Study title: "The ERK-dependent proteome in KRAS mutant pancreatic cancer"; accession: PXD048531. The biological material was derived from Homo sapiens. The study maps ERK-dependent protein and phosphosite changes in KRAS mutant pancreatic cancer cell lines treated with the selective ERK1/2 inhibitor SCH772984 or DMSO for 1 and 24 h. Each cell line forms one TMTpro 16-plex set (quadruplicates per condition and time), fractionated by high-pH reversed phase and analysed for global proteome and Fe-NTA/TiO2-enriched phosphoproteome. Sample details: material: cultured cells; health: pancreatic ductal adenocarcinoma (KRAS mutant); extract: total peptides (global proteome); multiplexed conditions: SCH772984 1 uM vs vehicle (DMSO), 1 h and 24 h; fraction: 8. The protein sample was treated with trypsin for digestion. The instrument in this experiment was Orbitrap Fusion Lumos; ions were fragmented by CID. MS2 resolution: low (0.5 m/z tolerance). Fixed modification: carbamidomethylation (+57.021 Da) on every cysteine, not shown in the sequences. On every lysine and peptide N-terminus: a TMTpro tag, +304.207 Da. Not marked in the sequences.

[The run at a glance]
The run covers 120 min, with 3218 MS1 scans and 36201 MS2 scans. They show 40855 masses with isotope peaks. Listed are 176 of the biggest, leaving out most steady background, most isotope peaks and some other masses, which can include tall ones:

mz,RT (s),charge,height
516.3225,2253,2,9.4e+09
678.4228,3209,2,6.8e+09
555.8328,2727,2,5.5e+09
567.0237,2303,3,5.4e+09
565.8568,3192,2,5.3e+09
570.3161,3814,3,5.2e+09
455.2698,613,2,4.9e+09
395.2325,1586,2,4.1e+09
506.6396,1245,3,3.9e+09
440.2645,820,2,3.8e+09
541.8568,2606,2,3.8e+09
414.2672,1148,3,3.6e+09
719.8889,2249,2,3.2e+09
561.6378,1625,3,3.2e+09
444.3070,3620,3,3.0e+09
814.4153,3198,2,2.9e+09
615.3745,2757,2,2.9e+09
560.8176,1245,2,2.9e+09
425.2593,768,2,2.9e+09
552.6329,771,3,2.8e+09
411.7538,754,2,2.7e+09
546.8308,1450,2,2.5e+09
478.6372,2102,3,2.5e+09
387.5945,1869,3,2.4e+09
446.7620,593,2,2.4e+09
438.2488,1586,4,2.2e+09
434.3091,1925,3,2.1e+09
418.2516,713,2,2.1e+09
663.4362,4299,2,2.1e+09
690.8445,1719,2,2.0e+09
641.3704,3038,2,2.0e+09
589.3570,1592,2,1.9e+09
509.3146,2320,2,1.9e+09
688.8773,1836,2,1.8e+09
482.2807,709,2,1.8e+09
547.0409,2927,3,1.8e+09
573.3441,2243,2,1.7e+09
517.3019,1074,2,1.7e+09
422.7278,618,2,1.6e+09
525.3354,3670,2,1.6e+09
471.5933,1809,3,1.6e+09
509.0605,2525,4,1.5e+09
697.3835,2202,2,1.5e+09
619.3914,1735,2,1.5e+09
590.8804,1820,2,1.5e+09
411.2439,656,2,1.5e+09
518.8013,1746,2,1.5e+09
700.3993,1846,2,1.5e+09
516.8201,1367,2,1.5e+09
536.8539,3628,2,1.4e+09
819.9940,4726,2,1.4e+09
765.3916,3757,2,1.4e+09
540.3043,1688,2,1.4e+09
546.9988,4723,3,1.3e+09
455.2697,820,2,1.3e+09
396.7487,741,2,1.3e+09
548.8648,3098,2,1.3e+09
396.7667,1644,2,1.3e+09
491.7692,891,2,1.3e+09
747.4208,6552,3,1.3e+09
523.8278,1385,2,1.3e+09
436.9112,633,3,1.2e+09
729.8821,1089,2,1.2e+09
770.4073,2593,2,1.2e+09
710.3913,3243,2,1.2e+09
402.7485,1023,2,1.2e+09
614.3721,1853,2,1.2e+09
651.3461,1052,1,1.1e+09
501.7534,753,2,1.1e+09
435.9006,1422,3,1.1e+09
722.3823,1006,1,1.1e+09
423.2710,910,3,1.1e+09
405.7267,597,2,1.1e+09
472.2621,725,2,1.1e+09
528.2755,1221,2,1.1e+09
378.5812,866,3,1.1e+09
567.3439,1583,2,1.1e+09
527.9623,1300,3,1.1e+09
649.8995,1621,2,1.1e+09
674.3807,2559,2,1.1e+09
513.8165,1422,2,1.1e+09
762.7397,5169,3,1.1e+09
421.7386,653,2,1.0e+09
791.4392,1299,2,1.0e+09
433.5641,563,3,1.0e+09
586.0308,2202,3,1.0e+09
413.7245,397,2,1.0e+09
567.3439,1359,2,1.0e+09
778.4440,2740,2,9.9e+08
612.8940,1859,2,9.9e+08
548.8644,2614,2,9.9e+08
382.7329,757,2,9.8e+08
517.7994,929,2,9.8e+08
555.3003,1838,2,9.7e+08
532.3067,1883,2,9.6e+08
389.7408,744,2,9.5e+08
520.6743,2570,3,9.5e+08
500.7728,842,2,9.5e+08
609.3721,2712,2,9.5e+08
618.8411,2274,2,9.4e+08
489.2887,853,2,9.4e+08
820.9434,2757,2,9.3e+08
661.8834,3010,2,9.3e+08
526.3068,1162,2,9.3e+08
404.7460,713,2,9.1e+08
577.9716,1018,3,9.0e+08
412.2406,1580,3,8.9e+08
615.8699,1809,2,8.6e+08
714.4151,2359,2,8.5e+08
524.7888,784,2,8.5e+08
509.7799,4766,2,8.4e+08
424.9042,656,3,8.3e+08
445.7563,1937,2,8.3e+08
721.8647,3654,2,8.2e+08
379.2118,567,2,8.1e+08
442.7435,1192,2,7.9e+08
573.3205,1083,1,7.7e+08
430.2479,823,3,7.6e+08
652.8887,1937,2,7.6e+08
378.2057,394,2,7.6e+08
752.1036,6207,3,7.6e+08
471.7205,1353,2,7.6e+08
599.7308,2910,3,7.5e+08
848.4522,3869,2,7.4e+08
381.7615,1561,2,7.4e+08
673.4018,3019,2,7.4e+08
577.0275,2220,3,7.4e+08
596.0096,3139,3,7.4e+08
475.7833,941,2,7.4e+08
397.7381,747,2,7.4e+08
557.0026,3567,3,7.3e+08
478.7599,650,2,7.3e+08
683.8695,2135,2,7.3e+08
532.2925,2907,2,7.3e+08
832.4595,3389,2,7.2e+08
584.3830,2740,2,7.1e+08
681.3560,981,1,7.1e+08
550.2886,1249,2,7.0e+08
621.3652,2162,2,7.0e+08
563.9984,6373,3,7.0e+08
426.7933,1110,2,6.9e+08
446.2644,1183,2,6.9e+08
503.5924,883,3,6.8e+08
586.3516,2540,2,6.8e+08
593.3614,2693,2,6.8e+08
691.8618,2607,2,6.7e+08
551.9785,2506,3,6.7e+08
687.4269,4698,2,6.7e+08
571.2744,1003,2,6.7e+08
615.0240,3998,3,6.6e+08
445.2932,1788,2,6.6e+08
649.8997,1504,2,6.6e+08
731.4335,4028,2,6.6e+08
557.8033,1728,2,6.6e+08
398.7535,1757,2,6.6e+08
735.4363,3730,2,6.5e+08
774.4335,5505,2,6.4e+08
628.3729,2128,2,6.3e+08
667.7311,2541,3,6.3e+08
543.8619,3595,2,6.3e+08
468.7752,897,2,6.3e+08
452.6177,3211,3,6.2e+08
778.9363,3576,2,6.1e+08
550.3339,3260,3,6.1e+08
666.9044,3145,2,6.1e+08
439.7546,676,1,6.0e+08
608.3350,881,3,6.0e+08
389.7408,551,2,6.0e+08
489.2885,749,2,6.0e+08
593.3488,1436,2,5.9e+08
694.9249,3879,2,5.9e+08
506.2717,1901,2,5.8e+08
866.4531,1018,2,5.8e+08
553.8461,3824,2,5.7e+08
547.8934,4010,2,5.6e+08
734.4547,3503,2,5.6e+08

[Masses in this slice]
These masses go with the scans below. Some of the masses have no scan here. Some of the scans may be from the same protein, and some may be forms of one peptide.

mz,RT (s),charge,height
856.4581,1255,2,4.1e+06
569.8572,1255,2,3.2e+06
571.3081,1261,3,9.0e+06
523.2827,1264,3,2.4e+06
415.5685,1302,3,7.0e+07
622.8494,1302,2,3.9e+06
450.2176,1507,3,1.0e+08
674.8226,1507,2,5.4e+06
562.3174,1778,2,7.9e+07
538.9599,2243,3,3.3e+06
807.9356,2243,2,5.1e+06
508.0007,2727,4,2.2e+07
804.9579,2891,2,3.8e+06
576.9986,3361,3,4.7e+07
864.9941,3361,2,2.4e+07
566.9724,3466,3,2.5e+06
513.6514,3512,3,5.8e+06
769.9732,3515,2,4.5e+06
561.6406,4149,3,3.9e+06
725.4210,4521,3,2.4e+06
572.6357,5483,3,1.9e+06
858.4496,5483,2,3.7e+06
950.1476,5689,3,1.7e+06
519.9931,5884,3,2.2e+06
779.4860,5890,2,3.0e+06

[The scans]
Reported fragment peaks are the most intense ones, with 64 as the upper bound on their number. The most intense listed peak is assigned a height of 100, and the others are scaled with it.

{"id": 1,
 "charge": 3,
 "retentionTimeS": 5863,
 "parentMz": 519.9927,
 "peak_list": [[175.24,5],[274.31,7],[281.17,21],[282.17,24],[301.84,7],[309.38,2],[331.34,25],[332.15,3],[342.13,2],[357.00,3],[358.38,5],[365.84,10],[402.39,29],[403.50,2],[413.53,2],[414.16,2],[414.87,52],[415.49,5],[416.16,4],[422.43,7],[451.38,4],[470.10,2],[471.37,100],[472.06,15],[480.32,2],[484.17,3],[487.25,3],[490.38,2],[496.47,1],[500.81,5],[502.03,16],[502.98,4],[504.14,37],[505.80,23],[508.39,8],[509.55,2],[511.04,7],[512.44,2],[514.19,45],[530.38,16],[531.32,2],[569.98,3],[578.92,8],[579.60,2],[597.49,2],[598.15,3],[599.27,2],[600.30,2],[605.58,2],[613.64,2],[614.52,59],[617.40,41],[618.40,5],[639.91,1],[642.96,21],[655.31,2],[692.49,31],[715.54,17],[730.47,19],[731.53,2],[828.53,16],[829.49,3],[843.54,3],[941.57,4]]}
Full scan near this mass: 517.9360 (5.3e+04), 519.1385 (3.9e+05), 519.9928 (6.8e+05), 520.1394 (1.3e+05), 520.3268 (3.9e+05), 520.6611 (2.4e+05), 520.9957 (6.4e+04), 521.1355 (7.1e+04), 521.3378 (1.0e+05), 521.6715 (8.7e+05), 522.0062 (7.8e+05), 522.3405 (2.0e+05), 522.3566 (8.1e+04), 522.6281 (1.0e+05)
Ion assignments: y1+ +R (175.24), y2+ +V (274.31), y3+ +G (331.34), y4+ +A (402.39), y5+ +Q (530.38), y6+ +S (617.40), y6++ (309.38), y7+ +L (730.47), y7++ (365.84), y8+ +L (843.54), y8++ (422.43), b4+ (715.54), b5+ +L (828.53), b5++ (414.87), b6+ +L (941.57), b6++ (471.37), b8++ +SQ (578.92), b9++ +A (614.52), b10++ +G (642.96), b11++ +V (692.49), y5-H2O+ (512.44), b7-H2O++ (505.80), precursor-H2O+++ (514.19), y4+ M+1 (403.50), y5+ M+1 (531.32), y6+ M+1 (618.40), y7+ M+1 (731.53), b5+ M+1 (829.49)
Best match: SLPLLLSQAGVR
Estimated confidence: 99%
Protein: N-sulphoglucosamine sulphohydrolase (SGSH, P51688)

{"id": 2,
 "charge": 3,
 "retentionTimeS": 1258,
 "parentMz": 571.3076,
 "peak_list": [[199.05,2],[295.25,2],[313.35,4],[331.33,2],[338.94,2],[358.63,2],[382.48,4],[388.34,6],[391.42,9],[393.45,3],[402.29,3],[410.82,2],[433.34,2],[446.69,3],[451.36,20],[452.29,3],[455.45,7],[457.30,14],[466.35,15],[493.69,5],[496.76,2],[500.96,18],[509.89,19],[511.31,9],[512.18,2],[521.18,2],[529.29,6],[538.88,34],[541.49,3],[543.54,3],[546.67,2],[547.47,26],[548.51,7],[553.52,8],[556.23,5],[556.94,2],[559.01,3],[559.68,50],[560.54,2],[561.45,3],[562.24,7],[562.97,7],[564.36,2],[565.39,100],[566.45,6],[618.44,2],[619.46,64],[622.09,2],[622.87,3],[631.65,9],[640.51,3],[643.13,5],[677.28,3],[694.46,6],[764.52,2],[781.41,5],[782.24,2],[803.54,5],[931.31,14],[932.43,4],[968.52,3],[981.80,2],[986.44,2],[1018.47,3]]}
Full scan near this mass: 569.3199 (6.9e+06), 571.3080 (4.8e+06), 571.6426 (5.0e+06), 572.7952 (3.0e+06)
Ion assignments: y1+ +K (451.36), y2+ +N (565.39), y3+ +E (694.46), y4+ +S (781.41), y4++ (391.42), y5++ +Q (455.45), y9++ (640.51), b3+ +QDA (619.46), b5+ +PS (803.54), b5++ (402.29), b6+ +Q (931.31), b6++ (466.35), b7+ +S (1018.47), b7++ (509.89), b6-H2O++ (457.30), b7-H2O++ (500.96), y7++ or y2-H2O+ (547.47), b9++ or y9-H2O++ (631.65), y1+ M+1 (452.29), y2+ M+1 (566.45), y4+ M+1 (782.24), b6+ M+1 (932.43)
Best match: QDAPSQSENK
Estimated confidence: 99%
Protein: Condensin complex subunit 2 (NCAPH, Q15003)

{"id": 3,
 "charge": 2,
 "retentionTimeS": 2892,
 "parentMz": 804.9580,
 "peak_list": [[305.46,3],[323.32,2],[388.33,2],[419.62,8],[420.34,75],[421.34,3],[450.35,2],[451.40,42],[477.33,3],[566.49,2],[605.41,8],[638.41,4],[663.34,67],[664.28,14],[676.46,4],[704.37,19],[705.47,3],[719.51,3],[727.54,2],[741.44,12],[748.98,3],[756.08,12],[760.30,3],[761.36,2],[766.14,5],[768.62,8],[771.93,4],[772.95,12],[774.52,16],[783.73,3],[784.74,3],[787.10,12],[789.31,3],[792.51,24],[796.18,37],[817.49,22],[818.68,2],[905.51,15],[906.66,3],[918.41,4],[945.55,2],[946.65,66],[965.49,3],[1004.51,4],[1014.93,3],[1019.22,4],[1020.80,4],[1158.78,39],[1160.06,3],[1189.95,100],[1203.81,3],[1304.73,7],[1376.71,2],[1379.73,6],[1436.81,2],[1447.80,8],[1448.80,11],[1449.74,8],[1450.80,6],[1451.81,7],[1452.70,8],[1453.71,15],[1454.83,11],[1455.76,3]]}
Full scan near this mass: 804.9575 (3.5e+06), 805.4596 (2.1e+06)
Ion assignments: y1+ +K (451.40), y2+ +D (566.49), y3+ +P (663.34), y4+ +E (792.51), y5+ +I (905.51), y8+ +GQV (1189.95), b1+ +N[+0.9840] (420.34), b2+ +G (477.33), b3+ +Q (605.41), b4+ +V (704.37), b5+ +I (817.49), b6+ +E (946.65), b8+ +PD (1158.78), y4-H2O+ (774.52), a4+ (676.46), precursor-H2O++ (796.18), b1+ M+1 (421.34), y3+ M+1 (664.28), b4+ M+1 (705.47), b5+ M+1 (818.68), y5+ M+1 (906.66)
Best match: N[+0.9840]GQVIEPDK
Estimated confidence: 99%
Protein: Zinc finger CCCH domain-containing protein 7A (ZC3H7A, Q8IWR0)

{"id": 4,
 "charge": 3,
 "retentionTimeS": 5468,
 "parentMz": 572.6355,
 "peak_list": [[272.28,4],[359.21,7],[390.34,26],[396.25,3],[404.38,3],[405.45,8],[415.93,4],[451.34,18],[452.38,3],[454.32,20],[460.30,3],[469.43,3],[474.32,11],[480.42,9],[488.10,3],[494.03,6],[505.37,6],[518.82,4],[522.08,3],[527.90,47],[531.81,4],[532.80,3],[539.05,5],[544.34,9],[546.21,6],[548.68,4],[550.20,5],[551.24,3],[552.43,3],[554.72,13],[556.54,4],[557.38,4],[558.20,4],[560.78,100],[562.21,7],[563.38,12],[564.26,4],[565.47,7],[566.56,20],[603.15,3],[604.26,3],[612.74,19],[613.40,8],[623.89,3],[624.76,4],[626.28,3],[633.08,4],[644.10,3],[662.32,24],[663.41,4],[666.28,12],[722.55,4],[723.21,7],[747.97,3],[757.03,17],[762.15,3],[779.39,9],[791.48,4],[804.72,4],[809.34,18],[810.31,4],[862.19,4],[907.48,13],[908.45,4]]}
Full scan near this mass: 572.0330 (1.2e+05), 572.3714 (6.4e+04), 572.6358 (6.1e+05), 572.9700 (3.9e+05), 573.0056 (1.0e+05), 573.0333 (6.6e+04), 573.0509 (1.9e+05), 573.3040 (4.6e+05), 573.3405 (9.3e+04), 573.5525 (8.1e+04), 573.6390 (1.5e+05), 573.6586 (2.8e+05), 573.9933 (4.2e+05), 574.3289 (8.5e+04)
Ion assignments: y3+ +SPR (359.21), y4+ +D (474.32), y6+ +ST (662.32), y7+ +F (809.34), b1+ +V (404.38), b3+ +FD (666.28), b4+ +L (779.39), b4++ (390.34), b5+ +Q (907.48), b5++ (454.32), b6++ +F (527.90), b8-H2O++ (612.74), precursor-H2O+++ (566.56), y6+ M+1 (663.41), y7+ M+1 (810.31), b5+ M+1 (908.45)
Best match: VFDLQFSTDSPR
Estimated confidence: 99%
Protein: Condensin complex subunit 2 (NCAPH, Q15003)

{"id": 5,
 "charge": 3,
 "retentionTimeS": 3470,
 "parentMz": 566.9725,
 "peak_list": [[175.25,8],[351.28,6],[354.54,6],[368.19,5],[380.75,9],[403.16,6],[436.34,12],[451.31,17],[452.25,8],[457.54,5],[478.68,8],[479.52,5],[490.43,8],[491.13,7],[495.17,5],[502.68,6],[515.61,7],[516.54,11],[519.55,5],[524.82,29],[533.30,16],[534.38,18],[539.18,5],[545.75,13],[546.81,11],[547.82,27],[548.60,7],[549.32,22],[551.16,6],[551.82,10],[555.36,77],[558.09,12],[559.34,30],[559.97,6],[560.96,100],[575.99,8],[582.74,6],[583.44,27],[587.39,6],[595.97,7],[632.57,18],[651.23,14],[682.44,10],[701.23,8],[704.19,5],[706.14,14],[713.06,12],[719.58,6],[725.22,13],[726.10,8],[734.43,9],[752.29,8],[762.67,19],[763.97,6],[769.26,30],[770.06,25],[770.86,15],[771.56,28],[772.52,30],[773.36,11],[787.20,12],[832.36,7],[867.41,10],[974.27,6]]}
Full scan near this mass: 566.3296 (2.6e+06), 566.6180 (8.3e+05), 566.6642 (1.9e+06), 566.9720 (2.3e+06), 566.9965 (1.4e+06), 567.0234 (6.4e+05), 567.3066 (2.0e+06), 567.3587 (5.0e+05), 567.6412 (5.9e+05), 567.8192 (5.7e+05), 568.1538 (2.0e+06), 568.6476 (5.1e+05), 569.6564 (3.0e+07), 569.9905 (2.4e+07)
Ion assignments: y1+ +R (175.25), y3+ +M[+15.9949]N (436.34), y5+ +SQ (651.23), y6+ +T (752.29), y7+ +D (867.41), y8++ +L (491.13), y9++ +S (534.38), b2+ +TI (519.55), b4+ +IS (719.58), b7++ +LDT (524.82), b10++ +SQM[+15.9949] (706.14), b3+ or b9++ (632.57), precursor-H2O+++ (560.96)
Best match: TIISLDTSQM[+15.9949]NR
Estimated confidence: 99%
Protein: Alkyldihydroxyacetonephosphate synthase, peroxisomal (AGPS, O00116)

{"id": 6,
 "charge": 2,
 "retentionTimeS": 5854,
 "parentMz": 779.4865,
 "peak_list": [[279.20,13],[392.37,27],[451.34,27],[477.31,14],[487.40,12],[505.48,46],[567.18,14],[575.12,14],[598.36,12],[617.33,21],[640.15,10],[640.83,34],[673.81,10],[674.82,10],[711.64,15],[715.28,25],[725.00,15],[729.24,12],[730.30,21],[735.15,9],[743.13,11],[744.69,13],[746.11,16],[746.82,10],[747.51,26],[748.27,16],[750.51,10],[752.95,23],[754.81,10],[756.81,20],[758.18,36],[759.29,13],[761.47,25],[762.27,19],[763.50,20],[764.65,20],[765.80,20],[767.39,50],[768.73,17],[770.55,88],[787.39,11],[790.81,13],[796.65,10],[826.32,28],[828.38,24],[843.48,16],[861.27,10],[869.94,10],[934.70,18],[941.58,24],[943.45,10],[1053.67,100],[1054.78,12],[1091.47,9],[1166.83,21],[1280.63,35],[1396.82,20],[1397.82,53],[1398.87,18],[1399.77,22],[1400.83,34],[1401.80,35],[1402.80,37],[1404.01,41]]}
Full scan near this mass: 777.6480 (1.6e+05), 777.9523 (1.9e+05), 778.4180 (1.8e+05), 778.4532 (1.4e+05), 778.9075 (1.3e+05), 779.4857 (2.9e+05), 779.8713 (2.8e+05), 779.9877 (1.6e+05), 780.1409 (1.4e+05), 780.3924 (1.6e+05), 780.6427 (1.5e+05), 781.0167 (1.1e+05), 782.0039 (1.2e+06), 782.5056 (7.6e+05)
Same neutral mass as scan 1, at another charge and at about the same time. Recurring here: that scan's b4+, b5+, b6+, y6+, y7+ and y8+.
Ion assignments: y6+ (617.33), y7+ +L (730.30), y8+ +L (843.48), y10+ +PL (1053.67), y11+ +L (1166.83), b1+ +S (392.37), b2+ +L (505.48), b4+ +PL (715.28), b5+ +L (828.38), b6+ +L (941.58), b2-H2O+ (487.40), a2+ (477.31), precursor-H2O++ (770.55), y10+ M+1 (1054.78)
Best match: SLPLLLSQAGVR
Estimated confidence: 90%
Protein: N-sulphoglucosamine sulphohydrolase (SGSH, P51688)

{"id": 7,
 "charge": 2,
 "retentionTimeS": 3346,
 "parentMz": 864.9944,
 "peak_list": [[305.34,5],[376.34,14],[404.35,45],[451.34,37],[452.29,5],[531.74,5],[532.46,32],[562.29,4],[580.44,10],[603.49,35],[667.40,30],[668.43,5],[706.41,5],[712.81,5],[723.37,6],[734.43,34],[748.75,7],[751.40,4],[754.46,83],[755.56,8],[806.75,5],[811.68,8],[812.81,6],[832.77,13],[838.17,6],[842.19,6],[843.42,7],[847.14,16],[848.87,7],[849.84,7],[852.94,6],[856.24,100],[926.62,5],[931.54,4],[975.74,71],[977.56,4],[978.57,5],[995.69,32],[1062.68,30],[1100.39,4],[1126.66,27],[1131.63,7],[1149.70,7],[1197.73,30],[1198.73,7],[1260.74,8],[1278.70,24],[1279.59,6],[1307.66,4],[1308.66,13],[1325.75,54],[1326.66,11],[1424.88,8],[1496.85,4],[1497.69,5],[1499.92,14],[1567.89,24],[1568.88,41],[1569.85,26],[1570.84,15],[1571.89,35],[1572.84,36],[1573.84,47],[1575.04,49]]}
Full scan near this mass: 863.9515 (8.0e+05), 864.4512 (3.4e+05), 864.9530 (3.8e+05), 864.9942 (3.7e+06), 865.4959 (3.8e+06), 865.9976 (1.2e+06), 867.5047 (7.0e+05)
Ion assignments: y1+ +K (451.34), y2+ +E (580.44), y3+ +S (667.40), y4+ +S (754.46), y6+ +QI (995.69), y7+ +M (1126.66), y8+ +A (1197.73), y9+ +Q (1325.75), b1+ +V (404.35), b2+ +Q (532.46), b3+ +A (603.49), b4+ +M (734.43), b6+ +QI (975.74), b7+ +S (1062.68), b8+ +S (1149.70), b9+ +E (1278.70), y6-H2O+ (977.56), y6-NH3+ (978.57), y9-H2O+ (1307.66), y9-NH3+ (1308.66), b8-H2O+ (1131.63), b9-H2O+ (1260.74), a1+ (376.34), a4+ (706.41), precursor-H2O++ (856.24), y1+ M+1 (452.29), y3+ M+1 (668.43), y4+ M+1 (755.56), y8+ M+1 (1198.73), b9+ M+1 (1279.59), y9+ M+1 (1326.66)
Best match: VQAMQISSEK
Estimated confidence: 99%
Protein: Protein CDV3 homolog (CDV3, Q9UKY7)

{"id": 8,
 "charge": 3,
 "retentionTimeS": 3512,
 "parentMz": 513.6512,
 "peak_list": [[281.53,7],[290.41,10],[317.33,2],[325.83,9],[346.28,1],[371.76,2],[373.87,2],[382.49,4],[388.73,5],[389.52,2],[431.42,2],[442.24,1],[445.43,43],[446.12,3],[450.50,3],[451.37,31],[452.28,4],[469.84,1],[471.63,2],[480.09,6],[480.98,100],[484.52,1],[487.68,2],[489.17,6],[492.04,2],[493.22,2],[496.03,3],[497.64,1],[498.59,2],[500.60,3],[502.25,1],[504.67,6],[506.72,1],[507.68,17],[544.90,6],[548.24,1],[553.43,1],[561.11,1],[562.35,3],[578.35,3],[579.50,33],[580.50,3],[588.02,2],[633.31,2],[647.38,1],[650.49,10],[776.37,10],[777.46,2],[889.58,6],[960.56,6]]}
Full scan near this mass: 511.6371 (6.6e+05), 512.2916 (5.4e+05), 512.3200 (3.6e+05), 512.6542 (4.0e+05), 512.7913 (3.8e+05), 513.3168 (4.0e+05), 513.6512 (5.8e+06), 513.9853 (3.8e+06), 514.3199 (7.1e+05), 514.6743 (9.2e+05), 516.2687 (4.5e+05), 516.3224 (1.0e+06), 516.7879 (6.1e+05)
Ion assignments: y1+ +K (451.37), y2+ +Q (579.50), y2++ (290.41), y3+ +A (650.49), y3++ (325.83), y4++ +L (382.49), b4+ (776.37), b4++ (388.73), b5+ +L (889.58), b5++ (445.43), b6+ +A (960.56), b6++ (480.98), b7++ +Q (544.90), y2-NH3+ (562.35), precursor-H2O+++ (507.68), y1+ M+1 (452.28), y2+ M+1 (580.50), b4+ M+1 (777.46)
Best match: LTQELAQK
Estimated confidence: 99%
Protein: Zinc finger CCCH domain-containing protein 7A (ZC3H7A, Q8IWR0)

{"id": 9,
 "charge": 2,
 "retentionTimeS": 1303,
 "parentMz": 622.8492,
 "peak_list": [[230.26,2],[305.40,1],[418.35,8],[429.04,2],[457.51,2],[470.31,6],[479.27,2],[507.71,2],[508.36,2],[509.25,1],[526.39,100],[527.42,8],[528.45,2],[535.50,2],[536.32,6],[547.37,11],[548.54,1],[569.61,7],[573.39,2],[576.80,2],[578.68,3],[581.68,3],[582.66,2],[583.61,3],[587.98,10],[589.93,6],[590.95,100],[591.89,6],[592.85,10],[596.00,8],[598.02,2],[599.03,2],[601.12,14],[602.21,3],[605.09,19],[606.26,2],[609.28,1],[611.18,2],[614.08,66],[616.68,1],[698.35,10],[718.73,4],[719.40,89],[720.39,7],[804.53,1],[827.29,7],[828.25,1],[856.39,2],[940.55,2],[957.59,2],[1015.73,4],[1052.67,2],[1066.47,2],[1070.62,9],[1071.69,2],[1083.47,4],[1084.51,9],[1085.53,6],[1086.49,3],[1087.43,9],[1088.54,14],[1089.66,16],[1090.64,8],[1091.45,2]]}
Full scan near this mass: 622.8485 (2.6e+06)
Ion assignments: y4+ (526.39), y6+ +GD (698.35), y7+ +E (827.29), b1+ +L (418.35), b2+ +E (547.37), b4+ +GD (719.40), b5+ +H (856.39), b7+ +TI (1070.62), y4-H2O+ (508.36), b7-H2O+ (1052.67), precursor-H2O++ (614.08), y4+ M+1 (527.42), b2+ M+1 (548.54), b4+ M+1 (720.39), y7+ M+1 (828.25), b7+ M+1 (1071.69)
Best match: LEGDHTIR
Estimated confidence: 99%
Protein: TP53-binding protein 1 (TP53BP1, Q12888)

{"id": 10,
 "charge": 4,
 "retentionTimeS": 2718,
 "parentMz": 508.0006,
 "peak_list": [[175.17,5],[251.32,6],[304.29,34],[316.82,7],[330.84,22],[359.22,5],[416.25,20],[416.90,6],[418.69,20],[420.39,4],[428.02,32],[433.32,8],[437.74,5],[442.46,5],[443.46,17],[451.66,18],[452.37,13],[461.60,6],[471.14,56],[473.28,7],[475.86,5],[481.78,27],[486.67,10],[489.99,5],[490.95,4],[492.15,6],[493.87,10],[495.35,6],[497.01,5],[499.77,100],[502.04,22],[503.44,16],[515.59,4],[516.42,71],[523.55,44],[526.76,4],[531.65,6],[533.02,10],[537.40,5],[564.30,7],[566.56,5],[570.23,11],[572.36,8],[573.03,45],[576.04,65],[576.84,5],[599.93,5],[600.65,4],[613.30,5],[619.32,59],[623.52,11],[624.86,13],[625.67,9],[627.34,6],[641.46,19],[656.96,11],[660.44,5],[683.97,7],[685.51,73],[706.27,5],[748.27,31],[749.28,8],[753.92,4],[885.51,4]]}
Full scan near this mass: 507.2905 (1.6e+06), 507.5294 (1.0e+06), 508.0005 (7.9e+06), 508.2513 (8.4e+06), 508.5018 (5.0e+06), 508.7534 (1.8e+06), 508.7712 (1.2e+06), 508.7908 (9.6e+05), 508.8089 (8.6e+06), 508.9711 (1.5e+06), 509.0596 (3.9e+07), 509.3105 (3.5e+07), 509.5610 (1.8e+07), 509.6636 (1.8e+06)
Ion assignments: y1+ +R (175.17), y2+ +E (304.29), y3+ +E (433.32), y4+ +W (619.32), y5+ +E (748.27), y6++ +H (443.46), y7++ +L (499.77), y9++ +AE (599.93), y10++ +N (656.96), y11++ +G (685.51), y12++ +H (753.92), b1+ +F (452.37), b2+ +A (523.55), b3+ +H (660.44), b3++ (330.84), b7++ (516.42), b8++ +L (573.03), b9++ +H (641.46), b9+++ (428.02), b10+++ +E (471.14), b11+++ +W (533.02), b12+++ +E (576.04), a2+ (495.35), b5++ or y3-NH3+ (416.25), y5+ M+1 (749.28)
Best match: FAHGNAELHEWEER
Estimated confidence: 99%
Protein: Zinc finger CCCH domain-containing protein 7A (ZC3H7A, Q8IWR0)

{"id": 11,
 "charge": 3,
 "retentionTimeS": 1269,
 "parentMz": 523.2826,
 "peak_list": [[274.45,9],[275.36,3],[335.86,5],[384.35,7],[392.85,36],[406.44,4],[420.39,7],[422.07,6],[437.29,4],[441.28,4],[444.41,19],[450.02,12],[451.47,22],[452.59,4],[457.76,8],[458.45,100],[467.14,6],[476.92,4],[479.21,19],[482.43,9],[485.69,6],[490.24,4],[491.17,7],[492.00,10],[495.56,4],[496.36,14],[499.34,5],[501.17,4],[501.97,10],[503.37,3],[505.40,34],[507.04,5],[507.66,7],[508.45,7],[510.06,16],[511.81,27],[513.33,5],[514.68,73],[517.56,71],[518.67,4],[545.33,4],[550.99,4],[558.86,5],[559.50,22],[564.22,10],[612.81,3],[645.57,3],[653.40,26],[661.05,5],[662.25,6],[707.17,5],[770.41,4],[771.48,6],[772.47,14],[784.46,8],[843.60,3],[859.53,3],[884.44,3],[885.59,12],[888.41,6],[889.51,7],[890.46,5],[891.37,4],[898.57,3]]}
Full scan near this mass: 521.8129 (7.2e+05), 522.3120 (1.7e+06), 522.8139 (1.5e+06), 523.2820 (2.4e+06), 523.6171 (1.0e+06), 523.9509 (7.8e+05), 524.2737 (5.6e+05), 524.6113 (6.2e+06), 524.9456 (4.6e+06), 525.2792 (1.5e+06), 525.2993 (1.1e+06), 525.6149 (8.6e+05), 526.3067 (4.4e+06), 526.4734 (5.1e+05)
Ion assignments: y1+ +K (451.47), y3+ +MA (653.40), y5+ +NM (898.57), y5++ (450.02), y7++ +NN (564.22), b5++ (458.45), b7++ +MA (559.50), y2-NH3+ (505.40), b6-H2O++ (514.68), y4++ or b4++ (392.85), precursor-H2O+++ (517.56), y1+ M+1 (452.59)
Best match: HNNNMMAK
Estimated confidence: 95%
Protein: Cytospin-B (SPECC1, Q5M775)

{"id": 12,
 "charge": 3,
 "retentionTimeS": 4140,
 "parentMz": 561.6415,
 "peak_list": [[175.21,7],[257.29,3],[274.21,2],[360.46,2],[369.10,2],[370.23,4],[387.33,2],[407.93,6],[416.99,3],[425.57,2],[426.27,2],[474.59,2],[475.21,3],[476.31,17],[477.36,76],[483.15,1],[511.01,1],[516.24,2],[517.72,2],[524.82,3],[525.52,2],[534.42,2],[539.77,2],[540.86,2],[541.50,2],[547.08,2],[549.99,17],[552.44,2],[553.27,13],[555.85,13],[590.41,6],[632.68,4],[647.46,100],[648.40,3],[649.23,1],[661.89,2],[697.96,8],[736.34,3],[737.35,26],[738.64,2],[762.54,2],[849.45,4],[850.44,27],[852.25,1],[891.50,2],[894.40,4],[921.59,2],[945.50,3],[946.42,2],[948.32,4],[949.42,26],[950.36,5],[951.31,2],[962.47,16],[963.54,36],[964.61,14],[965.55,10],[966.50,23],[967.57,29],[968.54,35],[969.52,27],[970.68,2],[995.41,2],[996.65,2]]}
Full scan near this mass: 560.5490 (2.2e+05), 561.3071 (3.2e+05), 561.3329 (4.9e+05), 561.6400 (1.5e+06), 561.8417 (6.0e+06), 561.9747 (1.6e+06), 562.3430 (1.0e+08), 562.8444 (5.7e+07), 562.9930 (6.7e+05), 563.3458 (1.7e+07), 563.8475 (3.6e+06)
Compared with scan 5, this peptide measures about 15.99 Da lighter. Shared peaks include that scan's y1+. Moved by the same mass, divided by the ion's charge: that scan's b10++ to 697.96, y6+ to 736.34.
Ion assignments: y1+ +R (175.21), y6+ (736.34), b10++ (697.96), precursor-H2O+++ (555.85)
Best match: TIISLDTSQMNR
Estimated confidence: 65%
Protein: Alkyldihydroxyacetonephosphate synthase, peroxisomal (AGPS, O00116), if the peptide is right

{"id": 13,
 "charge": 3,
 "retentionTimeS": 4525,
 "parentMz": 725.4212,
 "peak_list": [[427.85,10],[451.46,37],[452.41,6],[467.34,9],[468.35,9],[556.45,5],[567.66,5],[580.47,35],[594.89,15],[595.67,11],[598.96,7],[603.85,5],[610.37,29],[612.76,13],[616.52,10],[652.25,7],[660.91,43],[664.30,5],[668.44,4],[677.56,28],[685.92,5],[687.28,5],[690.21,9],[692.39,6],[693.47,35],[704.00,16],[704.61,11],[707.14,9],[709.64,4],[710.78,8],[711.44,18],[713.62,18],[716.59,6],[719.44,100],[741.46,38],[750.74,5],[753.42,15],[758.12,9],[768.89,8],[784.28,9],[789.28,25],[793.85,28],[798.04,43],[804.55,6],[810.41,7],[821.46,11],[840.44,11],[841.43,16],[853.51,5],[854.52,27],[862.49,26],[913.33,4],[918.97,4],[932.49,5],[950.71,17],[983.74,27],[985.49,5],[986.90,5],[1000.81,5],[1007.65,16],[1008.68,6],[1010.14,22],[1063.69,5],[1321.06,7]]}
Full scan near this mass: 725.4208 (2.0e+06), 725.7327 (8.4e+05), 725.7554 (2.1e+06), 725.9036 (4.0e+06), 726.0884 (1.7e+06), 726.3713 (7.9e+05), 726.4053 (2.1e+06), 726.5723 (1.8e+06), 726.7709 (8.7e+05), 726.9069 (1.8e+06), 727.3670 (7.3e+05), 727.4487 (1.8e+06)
Ion assignments: y1+ +K (451.46), y2+ +E (580.47), y3+ +L (693.47), y4+ +Q (821.46), y5+ +E (950.71), y6+ +I (1063.69), y8++ +PC (660.91), y9++ +T (711.44), b3+ +IVV (616.52), b4+ +H (753.42), b5+ +T (854.52), b5++ (427.85), b7++ +PC (556.45), b9++ +IE (677.56), b10++ +Q (741.46), b11++ +L (798.04), b12++ +E (862.49), y4-NH3+ (804.55), y5-H2O+ (932.49), b6-H2O++ (467.34), b9-H2O++ (668.44), b12-H2O++ (853.51), b8++ or y7++ (612.76), precursor-H2O+++ (719.44), y1+ M+1 (452.41)
Best match: IVVHTPCIEQLEK
Estimated confidence: 99%
Protein: Diacylglycerol kinase zeta (DGKZ, Q13574)

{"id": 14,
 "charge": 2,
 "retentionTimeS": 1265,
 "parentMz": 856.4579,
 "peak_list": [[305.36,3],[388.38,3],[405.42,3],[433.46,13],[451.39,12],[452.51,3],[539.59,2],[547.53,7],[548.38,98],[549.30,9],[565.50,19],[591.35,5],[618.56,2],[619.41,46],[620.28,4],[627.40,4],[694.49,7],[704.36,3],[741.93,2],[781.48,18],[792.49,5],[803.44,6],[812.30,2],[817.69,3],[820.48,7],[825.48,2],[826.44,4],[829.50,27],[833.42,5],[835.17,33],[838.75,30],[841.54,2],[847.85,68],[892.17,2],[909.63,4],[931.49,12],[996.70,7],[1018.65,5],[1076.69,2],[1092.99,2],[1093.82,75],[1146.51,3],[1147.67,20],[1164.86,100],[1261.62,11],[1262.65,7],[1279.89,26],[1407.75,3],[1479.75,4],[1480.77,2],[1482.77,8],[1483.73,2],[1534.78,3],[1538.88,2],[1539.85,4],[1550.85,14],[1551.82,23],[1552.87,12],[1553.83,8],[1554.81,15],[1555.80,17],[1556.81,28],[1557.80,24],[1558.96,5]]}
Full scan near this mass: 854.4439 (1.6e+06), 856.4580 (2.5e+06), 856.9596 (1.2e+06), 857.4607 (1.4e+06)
Same neutral mass as scan 2, in a different charge state and at about the same time. Recurring here: that scan's b3+, b5+, b6+, b7+, y1+, y2+, y3+ and y4+.
Ion assignments: y1+ +K (451.39), y2+ +N (565.50), y3+ +E (694.49), y4+ +S (781.48), y5+ +Q (909.63), y6+ +S (996.70), y7+ +P (1093.82), y8+ +A (1164.86), y9+ +D (1279.89), b1+ +Q (433.46), b2+ +D (548.38), b3+ +A (619.41), b5+ +PS (803.44), b6+ +Q (931.49), b7+ +S (1018.65), b8+ +E (1147.67), b9+ +N (1261.62), y7-NH3+ (1076.69), a1+ (405.42), a3+ (591.35), precursor-H2O++ (847.85), y1+ M+1 (452.51), b2+ M+1 (549.30), b3+ M+1 (620.28)
Best match: QDAPSQSENK
Estimated confidence: 99%
Protein: Condensin complex subunit 2 (NCAPH, Q15003)

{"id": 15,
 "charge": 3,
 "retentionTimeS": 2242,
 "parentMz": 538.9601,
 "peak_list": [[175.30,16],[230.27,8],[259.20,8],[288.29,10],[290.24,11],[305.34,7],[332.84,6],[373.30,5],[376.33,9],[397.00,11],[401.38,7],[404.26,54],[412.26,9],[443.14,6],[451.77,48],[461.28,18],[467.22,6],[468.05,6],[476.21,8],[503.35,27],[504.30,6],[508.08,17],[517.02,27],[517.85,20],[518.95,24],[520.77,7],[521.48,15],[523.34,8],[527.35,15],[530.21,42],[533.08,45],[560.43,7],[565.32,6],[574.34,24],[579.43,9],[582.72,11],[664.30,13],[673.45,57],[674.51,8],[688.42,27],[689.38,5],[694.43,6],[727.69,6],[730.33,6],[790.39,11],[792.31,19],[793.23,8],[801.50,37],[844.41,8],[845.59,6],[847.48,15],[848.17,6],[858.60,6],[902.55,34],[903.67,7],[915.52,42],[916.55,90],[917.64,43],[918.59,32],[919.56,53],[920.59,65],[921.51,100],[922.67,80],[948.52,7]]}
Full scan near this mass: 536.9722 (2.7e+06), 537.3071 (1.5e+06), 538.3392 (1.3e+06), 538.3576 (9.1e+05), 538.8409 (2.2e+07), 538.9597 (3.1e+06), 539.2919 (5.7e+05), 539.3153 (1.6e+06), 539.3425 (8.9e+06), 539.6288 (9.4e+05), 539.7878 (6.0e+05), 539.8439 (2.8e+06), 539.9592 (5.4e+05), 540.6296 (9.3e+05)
Ion assignments: y2+ +QK (579.43), y2++ (290.24), y3+ +D (694.43), y4++ +E (412.26), y5++ +Q (476.21), b2+ +EM (565.32), b3+ +V (664.30), b4+ +Q (792.31), b4++ (397.00), b5+ +E (921.51), b5++ (461.28), b6++ +D (518.95), y6-H2O++ (517.02), b7++ or y7-H2O++ (582.72), precursor-H2O+++ (533.08), b4+ M+1 (793.23)
Best match: EMVQEDQK
Estimated confidence: 99%
Protein: ADP-ribosylation factor-binding protein GGA1 (GGA1, Q9UJY5)

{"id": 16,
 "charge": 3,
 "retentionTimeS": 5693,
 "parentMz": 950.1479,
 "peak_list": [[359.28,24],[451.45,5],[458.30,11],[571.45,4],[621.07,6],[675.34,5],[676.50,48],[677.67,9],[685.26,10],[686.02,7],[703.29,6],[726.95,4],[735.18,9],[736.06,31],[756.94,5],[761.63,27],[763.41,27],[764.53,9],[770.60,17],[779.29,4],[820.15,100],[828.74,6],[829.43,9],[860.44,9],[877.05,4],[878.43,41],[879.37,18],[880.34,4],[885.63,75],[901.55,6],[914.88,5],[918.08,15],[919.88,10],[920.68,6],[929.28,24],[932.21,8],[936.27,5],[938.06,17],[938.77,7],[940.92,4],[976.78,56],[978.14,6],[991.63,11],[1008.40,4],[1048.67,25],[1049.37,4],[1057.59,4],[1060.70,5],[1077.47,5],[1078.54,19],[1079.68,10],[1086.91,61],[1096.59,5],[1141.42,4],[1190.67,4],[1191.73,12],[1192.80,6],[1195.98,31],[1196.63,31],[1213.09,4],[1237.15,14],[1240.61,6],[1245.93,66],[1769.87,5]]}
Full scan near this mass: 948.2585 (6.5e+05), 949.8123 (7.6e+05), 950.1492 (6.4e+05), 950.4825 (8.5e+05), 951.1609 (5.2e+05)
Ion assignments: y1+ +K (451.45), y3+ +PQ (676.50), y4+ +S (763.41), y5+ +D (878.43), y6+ +I (991.63), y7+ +S (1078.54), y8+ +I (1191.73), b7+ (1141.42), b8+ +V (1240.61), b9++ +E (685.26), b10++ +T (736.06), b11++ +S (779.29), b12++ +V (828.74), b13+ +I (1769.87), b13++ (885.63), b14++ +S (929.28), b17++ +IDS (1086.91), y5-H2O+ (860.44), y7-H2O+ (1060.70), b10-H2O++ (726.95), b11-H2O++ (770.60), b12-H2O++ (820.15), b14-H2O++ (919.88), b15-H2O++ (976.78), b17-H2O++ (1077.47), y3+ M+1 (677.67), y4+ M+1 (764.53), y5+ M+1 (879.37), y7+ M+1 (1079.68), y8+ M+1 (1192.80)
Best match: ECSEAMEVETSVISIDSPQK as its M+1 isotope
Estimated confidence: 90%
Protein: TP53-binding protein 1 (TP53BP1, Q12888)

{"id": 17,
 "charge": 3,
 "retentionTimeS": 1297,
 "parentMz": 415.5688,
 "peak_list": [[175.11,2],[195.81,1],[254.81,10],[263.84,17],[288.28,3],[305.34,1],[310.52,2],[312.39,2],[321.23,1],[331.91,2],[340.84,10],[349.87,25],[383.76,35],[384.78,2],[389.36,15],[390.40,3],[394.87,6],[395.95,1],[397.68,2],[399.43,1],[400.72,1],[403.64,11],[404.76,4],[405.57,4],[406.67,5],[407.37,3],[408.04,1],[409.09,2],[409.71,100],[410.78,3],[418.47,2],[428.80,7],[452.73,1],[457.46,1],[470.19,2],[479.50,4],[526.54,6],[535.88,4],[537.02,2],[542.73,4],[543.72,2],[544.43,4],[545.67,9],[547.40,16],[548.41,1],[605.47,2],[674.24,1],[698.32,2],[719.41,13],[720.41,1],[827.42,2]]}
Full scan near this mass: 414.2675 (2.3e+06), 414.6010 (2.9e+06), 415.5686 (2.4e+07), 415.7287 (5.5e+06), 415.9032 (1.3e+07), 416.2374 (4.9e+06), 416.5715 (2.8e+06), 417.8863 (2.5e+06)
The same neutral mass as scan 9, in a different charge state and at about the same time. Shared peaks include scan 9's b2+, b4+, y6+ and y7+.
Ion assignments: y1+ +R (175.11), y2+ +I (288.28), y3+ +T (389.36), y4++ +H (263.84), y6+ +GD (698.32), y6++ (349.87), y7+ +E (827.42), b2+ +LE (547.40), b4+ +GD (719.41), b5++ +H (428.80), b6++ +T (479.50), b7++ +I (535.88), y4-H2O++ (254.81), y6-H2O++ (340.84), precursor-H2O+++ (409.71), b2+ M+1 (548.41), b4+ M+1 (720.41)
Best match: LEGDHTIR
Estimated confidence: 99%
Protein: TP53-binding protein 1 (TP53BP1, Q12888)

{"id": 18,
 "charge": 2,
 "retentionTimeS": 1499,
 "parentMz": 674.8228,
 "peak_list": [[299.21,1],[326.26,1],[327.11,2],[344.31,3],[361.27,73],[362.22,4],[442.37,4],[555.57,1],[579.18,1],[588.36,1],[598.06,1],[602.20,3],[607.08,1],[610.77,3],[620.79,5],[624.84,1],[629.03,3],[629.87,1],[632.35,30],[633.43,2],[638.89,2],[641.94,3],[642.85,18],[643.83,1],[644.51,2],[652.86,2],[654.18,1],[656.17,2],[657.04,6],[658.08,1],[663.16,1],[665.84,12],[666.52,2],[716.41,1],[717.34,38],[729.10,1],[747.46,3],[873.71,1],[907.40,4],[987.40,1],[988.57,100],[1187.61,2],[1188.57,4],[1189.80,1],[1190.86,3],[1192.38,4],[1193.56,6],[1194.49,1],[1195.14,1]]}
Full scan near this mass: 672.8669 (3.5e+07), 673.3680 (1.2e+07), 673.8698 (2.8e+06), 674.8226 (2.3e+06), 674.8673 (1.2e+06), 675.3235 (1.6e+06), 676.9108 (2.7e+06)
Ion assignments: y2+ +WR (361.27), y5+ +GVD (632.35), y6+ +N[+0.9840] (747.46), y7+ +C (907.40), b1+ +H (442.37), b3+ +CN[+0.9840] (717.34), b6+ +GVD (988.57), y2-NH3+ (344.31), precursor-H2O++ (665.84), y2+ M+1 (362.22), y5+ M+1 (633.43)
Best match: HCN[+0.9840]GVDWR
Estimated confidence: 95%
Protein: Eukaryotic translation initiation factor 3 subunit D (EIF3D, O15371)

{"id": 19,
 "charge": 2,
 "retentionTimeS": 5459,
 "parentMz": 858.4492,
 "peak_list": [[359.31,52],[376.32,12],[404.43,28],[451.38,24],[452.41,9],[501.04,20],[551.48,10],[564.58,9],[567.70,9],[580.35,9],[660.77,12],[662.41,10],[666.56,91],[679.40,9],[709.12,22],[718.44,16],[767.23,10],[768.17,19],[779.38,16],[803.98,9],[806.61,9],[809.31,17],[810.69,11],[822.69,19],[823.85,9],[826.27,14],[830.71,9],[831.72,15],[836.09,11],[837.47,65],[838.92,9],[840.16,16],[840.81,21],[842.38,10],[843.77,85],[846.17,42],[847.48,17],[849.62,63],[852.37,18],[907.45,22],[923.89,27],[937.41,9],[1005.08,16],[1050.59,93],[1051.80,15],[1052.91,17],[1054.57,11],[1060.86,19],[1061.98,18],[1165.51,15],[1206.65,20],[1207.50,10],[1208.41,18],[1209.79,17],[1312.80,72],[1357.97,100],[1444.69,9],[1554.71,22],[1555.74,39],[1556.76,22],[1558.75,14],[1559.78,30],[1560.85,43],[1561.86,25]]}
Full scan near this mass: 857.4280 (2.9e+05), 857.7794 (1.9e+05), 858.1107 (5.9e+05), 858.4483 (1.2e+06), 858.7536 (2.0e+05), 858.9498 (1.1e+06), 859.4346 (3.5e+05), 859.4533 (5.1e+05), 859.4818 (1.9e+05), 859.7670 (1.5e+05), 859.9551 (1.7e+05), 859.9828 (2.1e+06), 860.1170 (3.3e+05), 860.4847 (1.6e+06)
The same neutral mass as scan 4, in a different charge state and at about the same time. The peaks in common include that scan's b1+, b3+, b4+, b5+, y3+, y6+ and y7+.
Ion assignments: y3+ +SPR (359.31), y6+ +STD (662.41), y7+ +F (809.31), y8+ +Q (937.41), y9+ +L (1050.59), y10+ +D (1165.51), y11+ +F (1312.80), b1+ +V (404.43), b2+ +F (551.48), b3+ +D (666.56), b4+ +L (779.38), b5+ +Q (907.45), b6+ +F (1054.57), b9+ +STD (1357.97), b10+ +S (1444.69), a1+ (376.32), precursor-H2O++ (849.62)
Best match: VFDLQFSTDSPR
Estimated confidence: 99%
Protein: Condensin complex subunit 2 (NCAPH, Q15003)

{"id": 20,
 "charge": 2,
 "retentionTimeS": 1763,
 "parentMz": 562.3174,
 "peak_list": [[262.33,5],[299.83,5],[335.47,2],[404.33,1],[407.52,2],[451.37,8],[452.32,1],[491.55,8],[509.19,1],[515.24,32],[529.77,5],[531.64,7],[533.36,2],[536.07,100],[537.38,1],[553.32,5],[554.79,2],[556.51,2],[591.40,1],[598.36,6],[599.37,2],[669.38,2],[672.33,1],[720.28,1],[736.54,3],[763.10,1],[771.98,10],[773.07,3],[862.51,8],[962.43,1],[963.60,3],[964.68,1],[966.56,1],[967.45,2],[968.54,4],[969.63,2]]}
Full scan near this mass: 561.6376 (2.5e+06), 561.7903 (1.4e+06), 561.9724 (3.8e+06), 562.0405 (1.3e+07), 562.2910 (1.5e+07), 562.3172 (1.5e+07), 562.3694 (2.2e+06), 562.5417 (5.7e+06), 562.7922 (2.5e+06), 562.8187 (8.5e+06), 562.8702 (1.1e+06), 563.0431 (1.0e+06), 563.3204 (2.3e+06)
Ion assignments: no ion series assigned
Best match: no peptide assigned

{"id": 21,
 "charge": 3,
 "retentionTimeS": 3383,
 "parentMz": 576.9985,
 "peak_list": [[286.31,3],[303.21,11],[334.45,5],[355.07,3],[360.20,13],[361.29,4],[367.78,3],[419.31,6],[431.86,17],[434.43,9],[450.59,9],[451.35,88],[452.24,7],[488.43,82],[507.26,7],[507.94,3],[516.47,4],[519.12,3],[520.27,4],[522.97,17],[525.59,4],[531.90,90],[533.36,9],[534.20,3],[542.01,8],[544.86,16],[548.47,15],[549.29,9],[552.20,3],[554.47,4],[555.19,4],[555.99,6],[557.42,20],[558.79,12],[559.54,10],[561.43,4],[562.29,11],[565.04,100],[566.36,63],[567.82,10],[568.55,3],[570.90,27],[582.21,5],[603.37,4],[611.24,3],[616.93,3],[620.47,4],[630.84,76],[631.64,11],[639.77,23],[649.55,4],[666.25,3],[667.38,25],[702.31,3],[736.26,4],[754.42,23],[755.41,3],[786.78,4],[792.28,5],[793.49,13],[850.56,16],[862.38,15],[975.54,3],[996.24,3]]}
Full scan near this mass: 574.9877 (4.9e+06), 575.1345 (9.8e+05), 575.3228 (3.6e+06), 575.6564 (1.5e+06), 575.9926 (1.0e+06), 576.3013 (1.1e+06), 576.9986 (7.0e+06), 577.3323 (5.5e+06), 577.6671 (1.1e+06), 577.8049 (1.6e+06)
The same neutral mass as scan 7, at another charge. The peaks in common include scan 7's b3+, b6+, y1+, y3+ and y4+.
Ion assignments: y1+ +K (451.35), y3+ +SE (667.38), y4+ +S (754.42), y5++ +I (434.43), b3+ +VQA (603.37), b5+ +MQ (862.38), b5++ (431.86), b6+ +I (975.54), b6++ (488.43), b7++ +S (531.90), b9++ +SE (639.77), y2-H2O+ (562.29), b7-H2O++ (522.97), b8-H2O++ (566.36), b9-H2O++ (630.84), y1+ M+1 (452.24), y4+ M+1 (755.41)
Best match: VQAMQISSEK
Estimated confidence: 99%
Protein: Protein CDV3 homolog (CDV3, Q9UKY7)

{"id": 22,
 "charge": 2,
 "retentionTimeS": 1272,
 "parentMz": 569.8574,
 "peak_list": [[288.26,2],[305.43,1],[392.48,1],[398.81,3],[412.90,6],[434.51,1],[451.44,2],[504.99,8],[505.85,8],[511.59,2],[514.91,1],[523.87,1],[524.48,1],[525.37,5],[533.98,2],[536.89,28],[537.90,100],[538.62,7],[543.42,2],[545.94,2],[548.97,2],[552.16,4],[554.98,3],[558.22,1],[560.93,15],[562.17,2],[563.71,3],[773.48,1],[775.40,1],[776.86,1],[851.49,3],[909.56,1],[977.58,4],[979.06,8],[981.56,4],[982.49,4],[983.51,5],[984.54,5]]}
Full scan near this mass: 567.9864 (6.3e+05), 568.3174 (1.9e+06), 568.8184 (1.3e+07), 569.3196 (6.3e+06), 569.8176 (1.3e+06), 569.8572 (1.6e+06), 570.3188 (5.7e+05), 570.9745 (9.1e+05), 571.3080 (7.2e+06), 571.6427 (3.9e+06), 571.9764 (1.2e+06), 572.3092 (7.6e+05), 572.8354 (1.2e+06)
Ion assignments: no ion series assigned
Best match: no reliable match

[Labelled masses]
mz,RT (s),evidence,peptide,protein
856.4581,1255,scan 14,QDAPSQSENK,NCAPH
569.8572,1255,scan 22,no label,-
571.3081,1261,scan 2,QDAPSQSENK,NCAPH
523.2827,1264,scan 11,HNNNMMAK,SPECC1
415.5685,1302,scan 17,LEGDHTIR,TP53BP1
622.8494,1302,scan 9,LEGDHTIR,TP53BP1
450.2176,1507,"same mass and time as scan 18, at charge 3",HCN[+0.9840]GVDWR,EIF3D
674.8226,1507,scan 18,HCN[+0.9840]GVDWR,EIF3D
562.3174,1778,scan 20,no label,-
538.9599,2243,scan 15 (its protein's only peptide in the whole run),EMVQEDQK,GGA1 (rests on one peptide)
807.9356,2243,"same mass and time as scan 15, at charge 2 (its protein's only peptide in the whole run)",EMVQEDQK,GGA1 (rests on one peptide)
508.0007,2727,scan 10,FAHGNAELHEWEER,ZC3H7A
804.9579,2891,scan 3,N[+0.9840]GQVIEPDK,ZC3H7A
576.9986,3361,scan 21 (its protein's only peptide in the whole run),VQAMQISSEK,CDV3 (rests on one peptide)
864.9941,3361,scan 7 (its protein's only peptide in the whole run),VQAMQISSEK,CDV3 (rests on one peptide)
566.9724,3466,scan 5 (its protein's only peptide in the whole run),TIISLDTSQM[+15.9949]NR,AGPS (rests on one peptide)
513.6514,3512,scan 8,LTQELAQK,ZC3H7A
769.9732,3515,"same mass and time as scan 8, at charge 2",LTQELAQK,ZC3H7A
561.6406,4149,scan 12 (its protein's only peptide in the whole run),TIISLDTSQMNR (uncertain),"AGPS, if the peptide is right (rests on one peptide)"
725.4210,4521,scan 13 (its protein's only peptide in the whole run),IVVHTPCIEQLEK,DGKZ (rests on one peptide)
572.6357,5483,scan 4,VFDLQFSTDSPR,NCAPH
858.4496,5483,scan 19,VFDLQFSTDSPR,NCAPH
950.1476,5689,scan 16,ECSEAMEVETSVISIDSPQK as its M+1 isotope,TP53BP1
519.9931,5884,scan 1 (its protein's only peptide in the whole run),SLPLLLSQAGVR,SGSH (rests on one peptide)
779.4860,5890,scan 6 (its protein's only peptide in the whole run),SLPLLLSQAGVR,SGSH (rests on one peptide)

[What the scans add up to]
- Scans 2, 4, 14 and 19: 2 peptides of Condensin complex subunit 2 (NCAPH, Q15003). These scans cover residues 72-83 and 453-462 of its 741 residues.
- Scans 3, 8 and 10: 3 peptides of Zinc finger CCCH domain-containing protein 7A (ZC3H7A, Q8IWR0). These scans cover residues 162-169, 718-726 and 923-936 of its 971 residues.
- Scans 9, 16 and 17: 2 peptides of TP53-binding protein 1 (TP53BP1, Q12888). These scans cover residues 711-730 and 1077-1084 of its 1972 residues.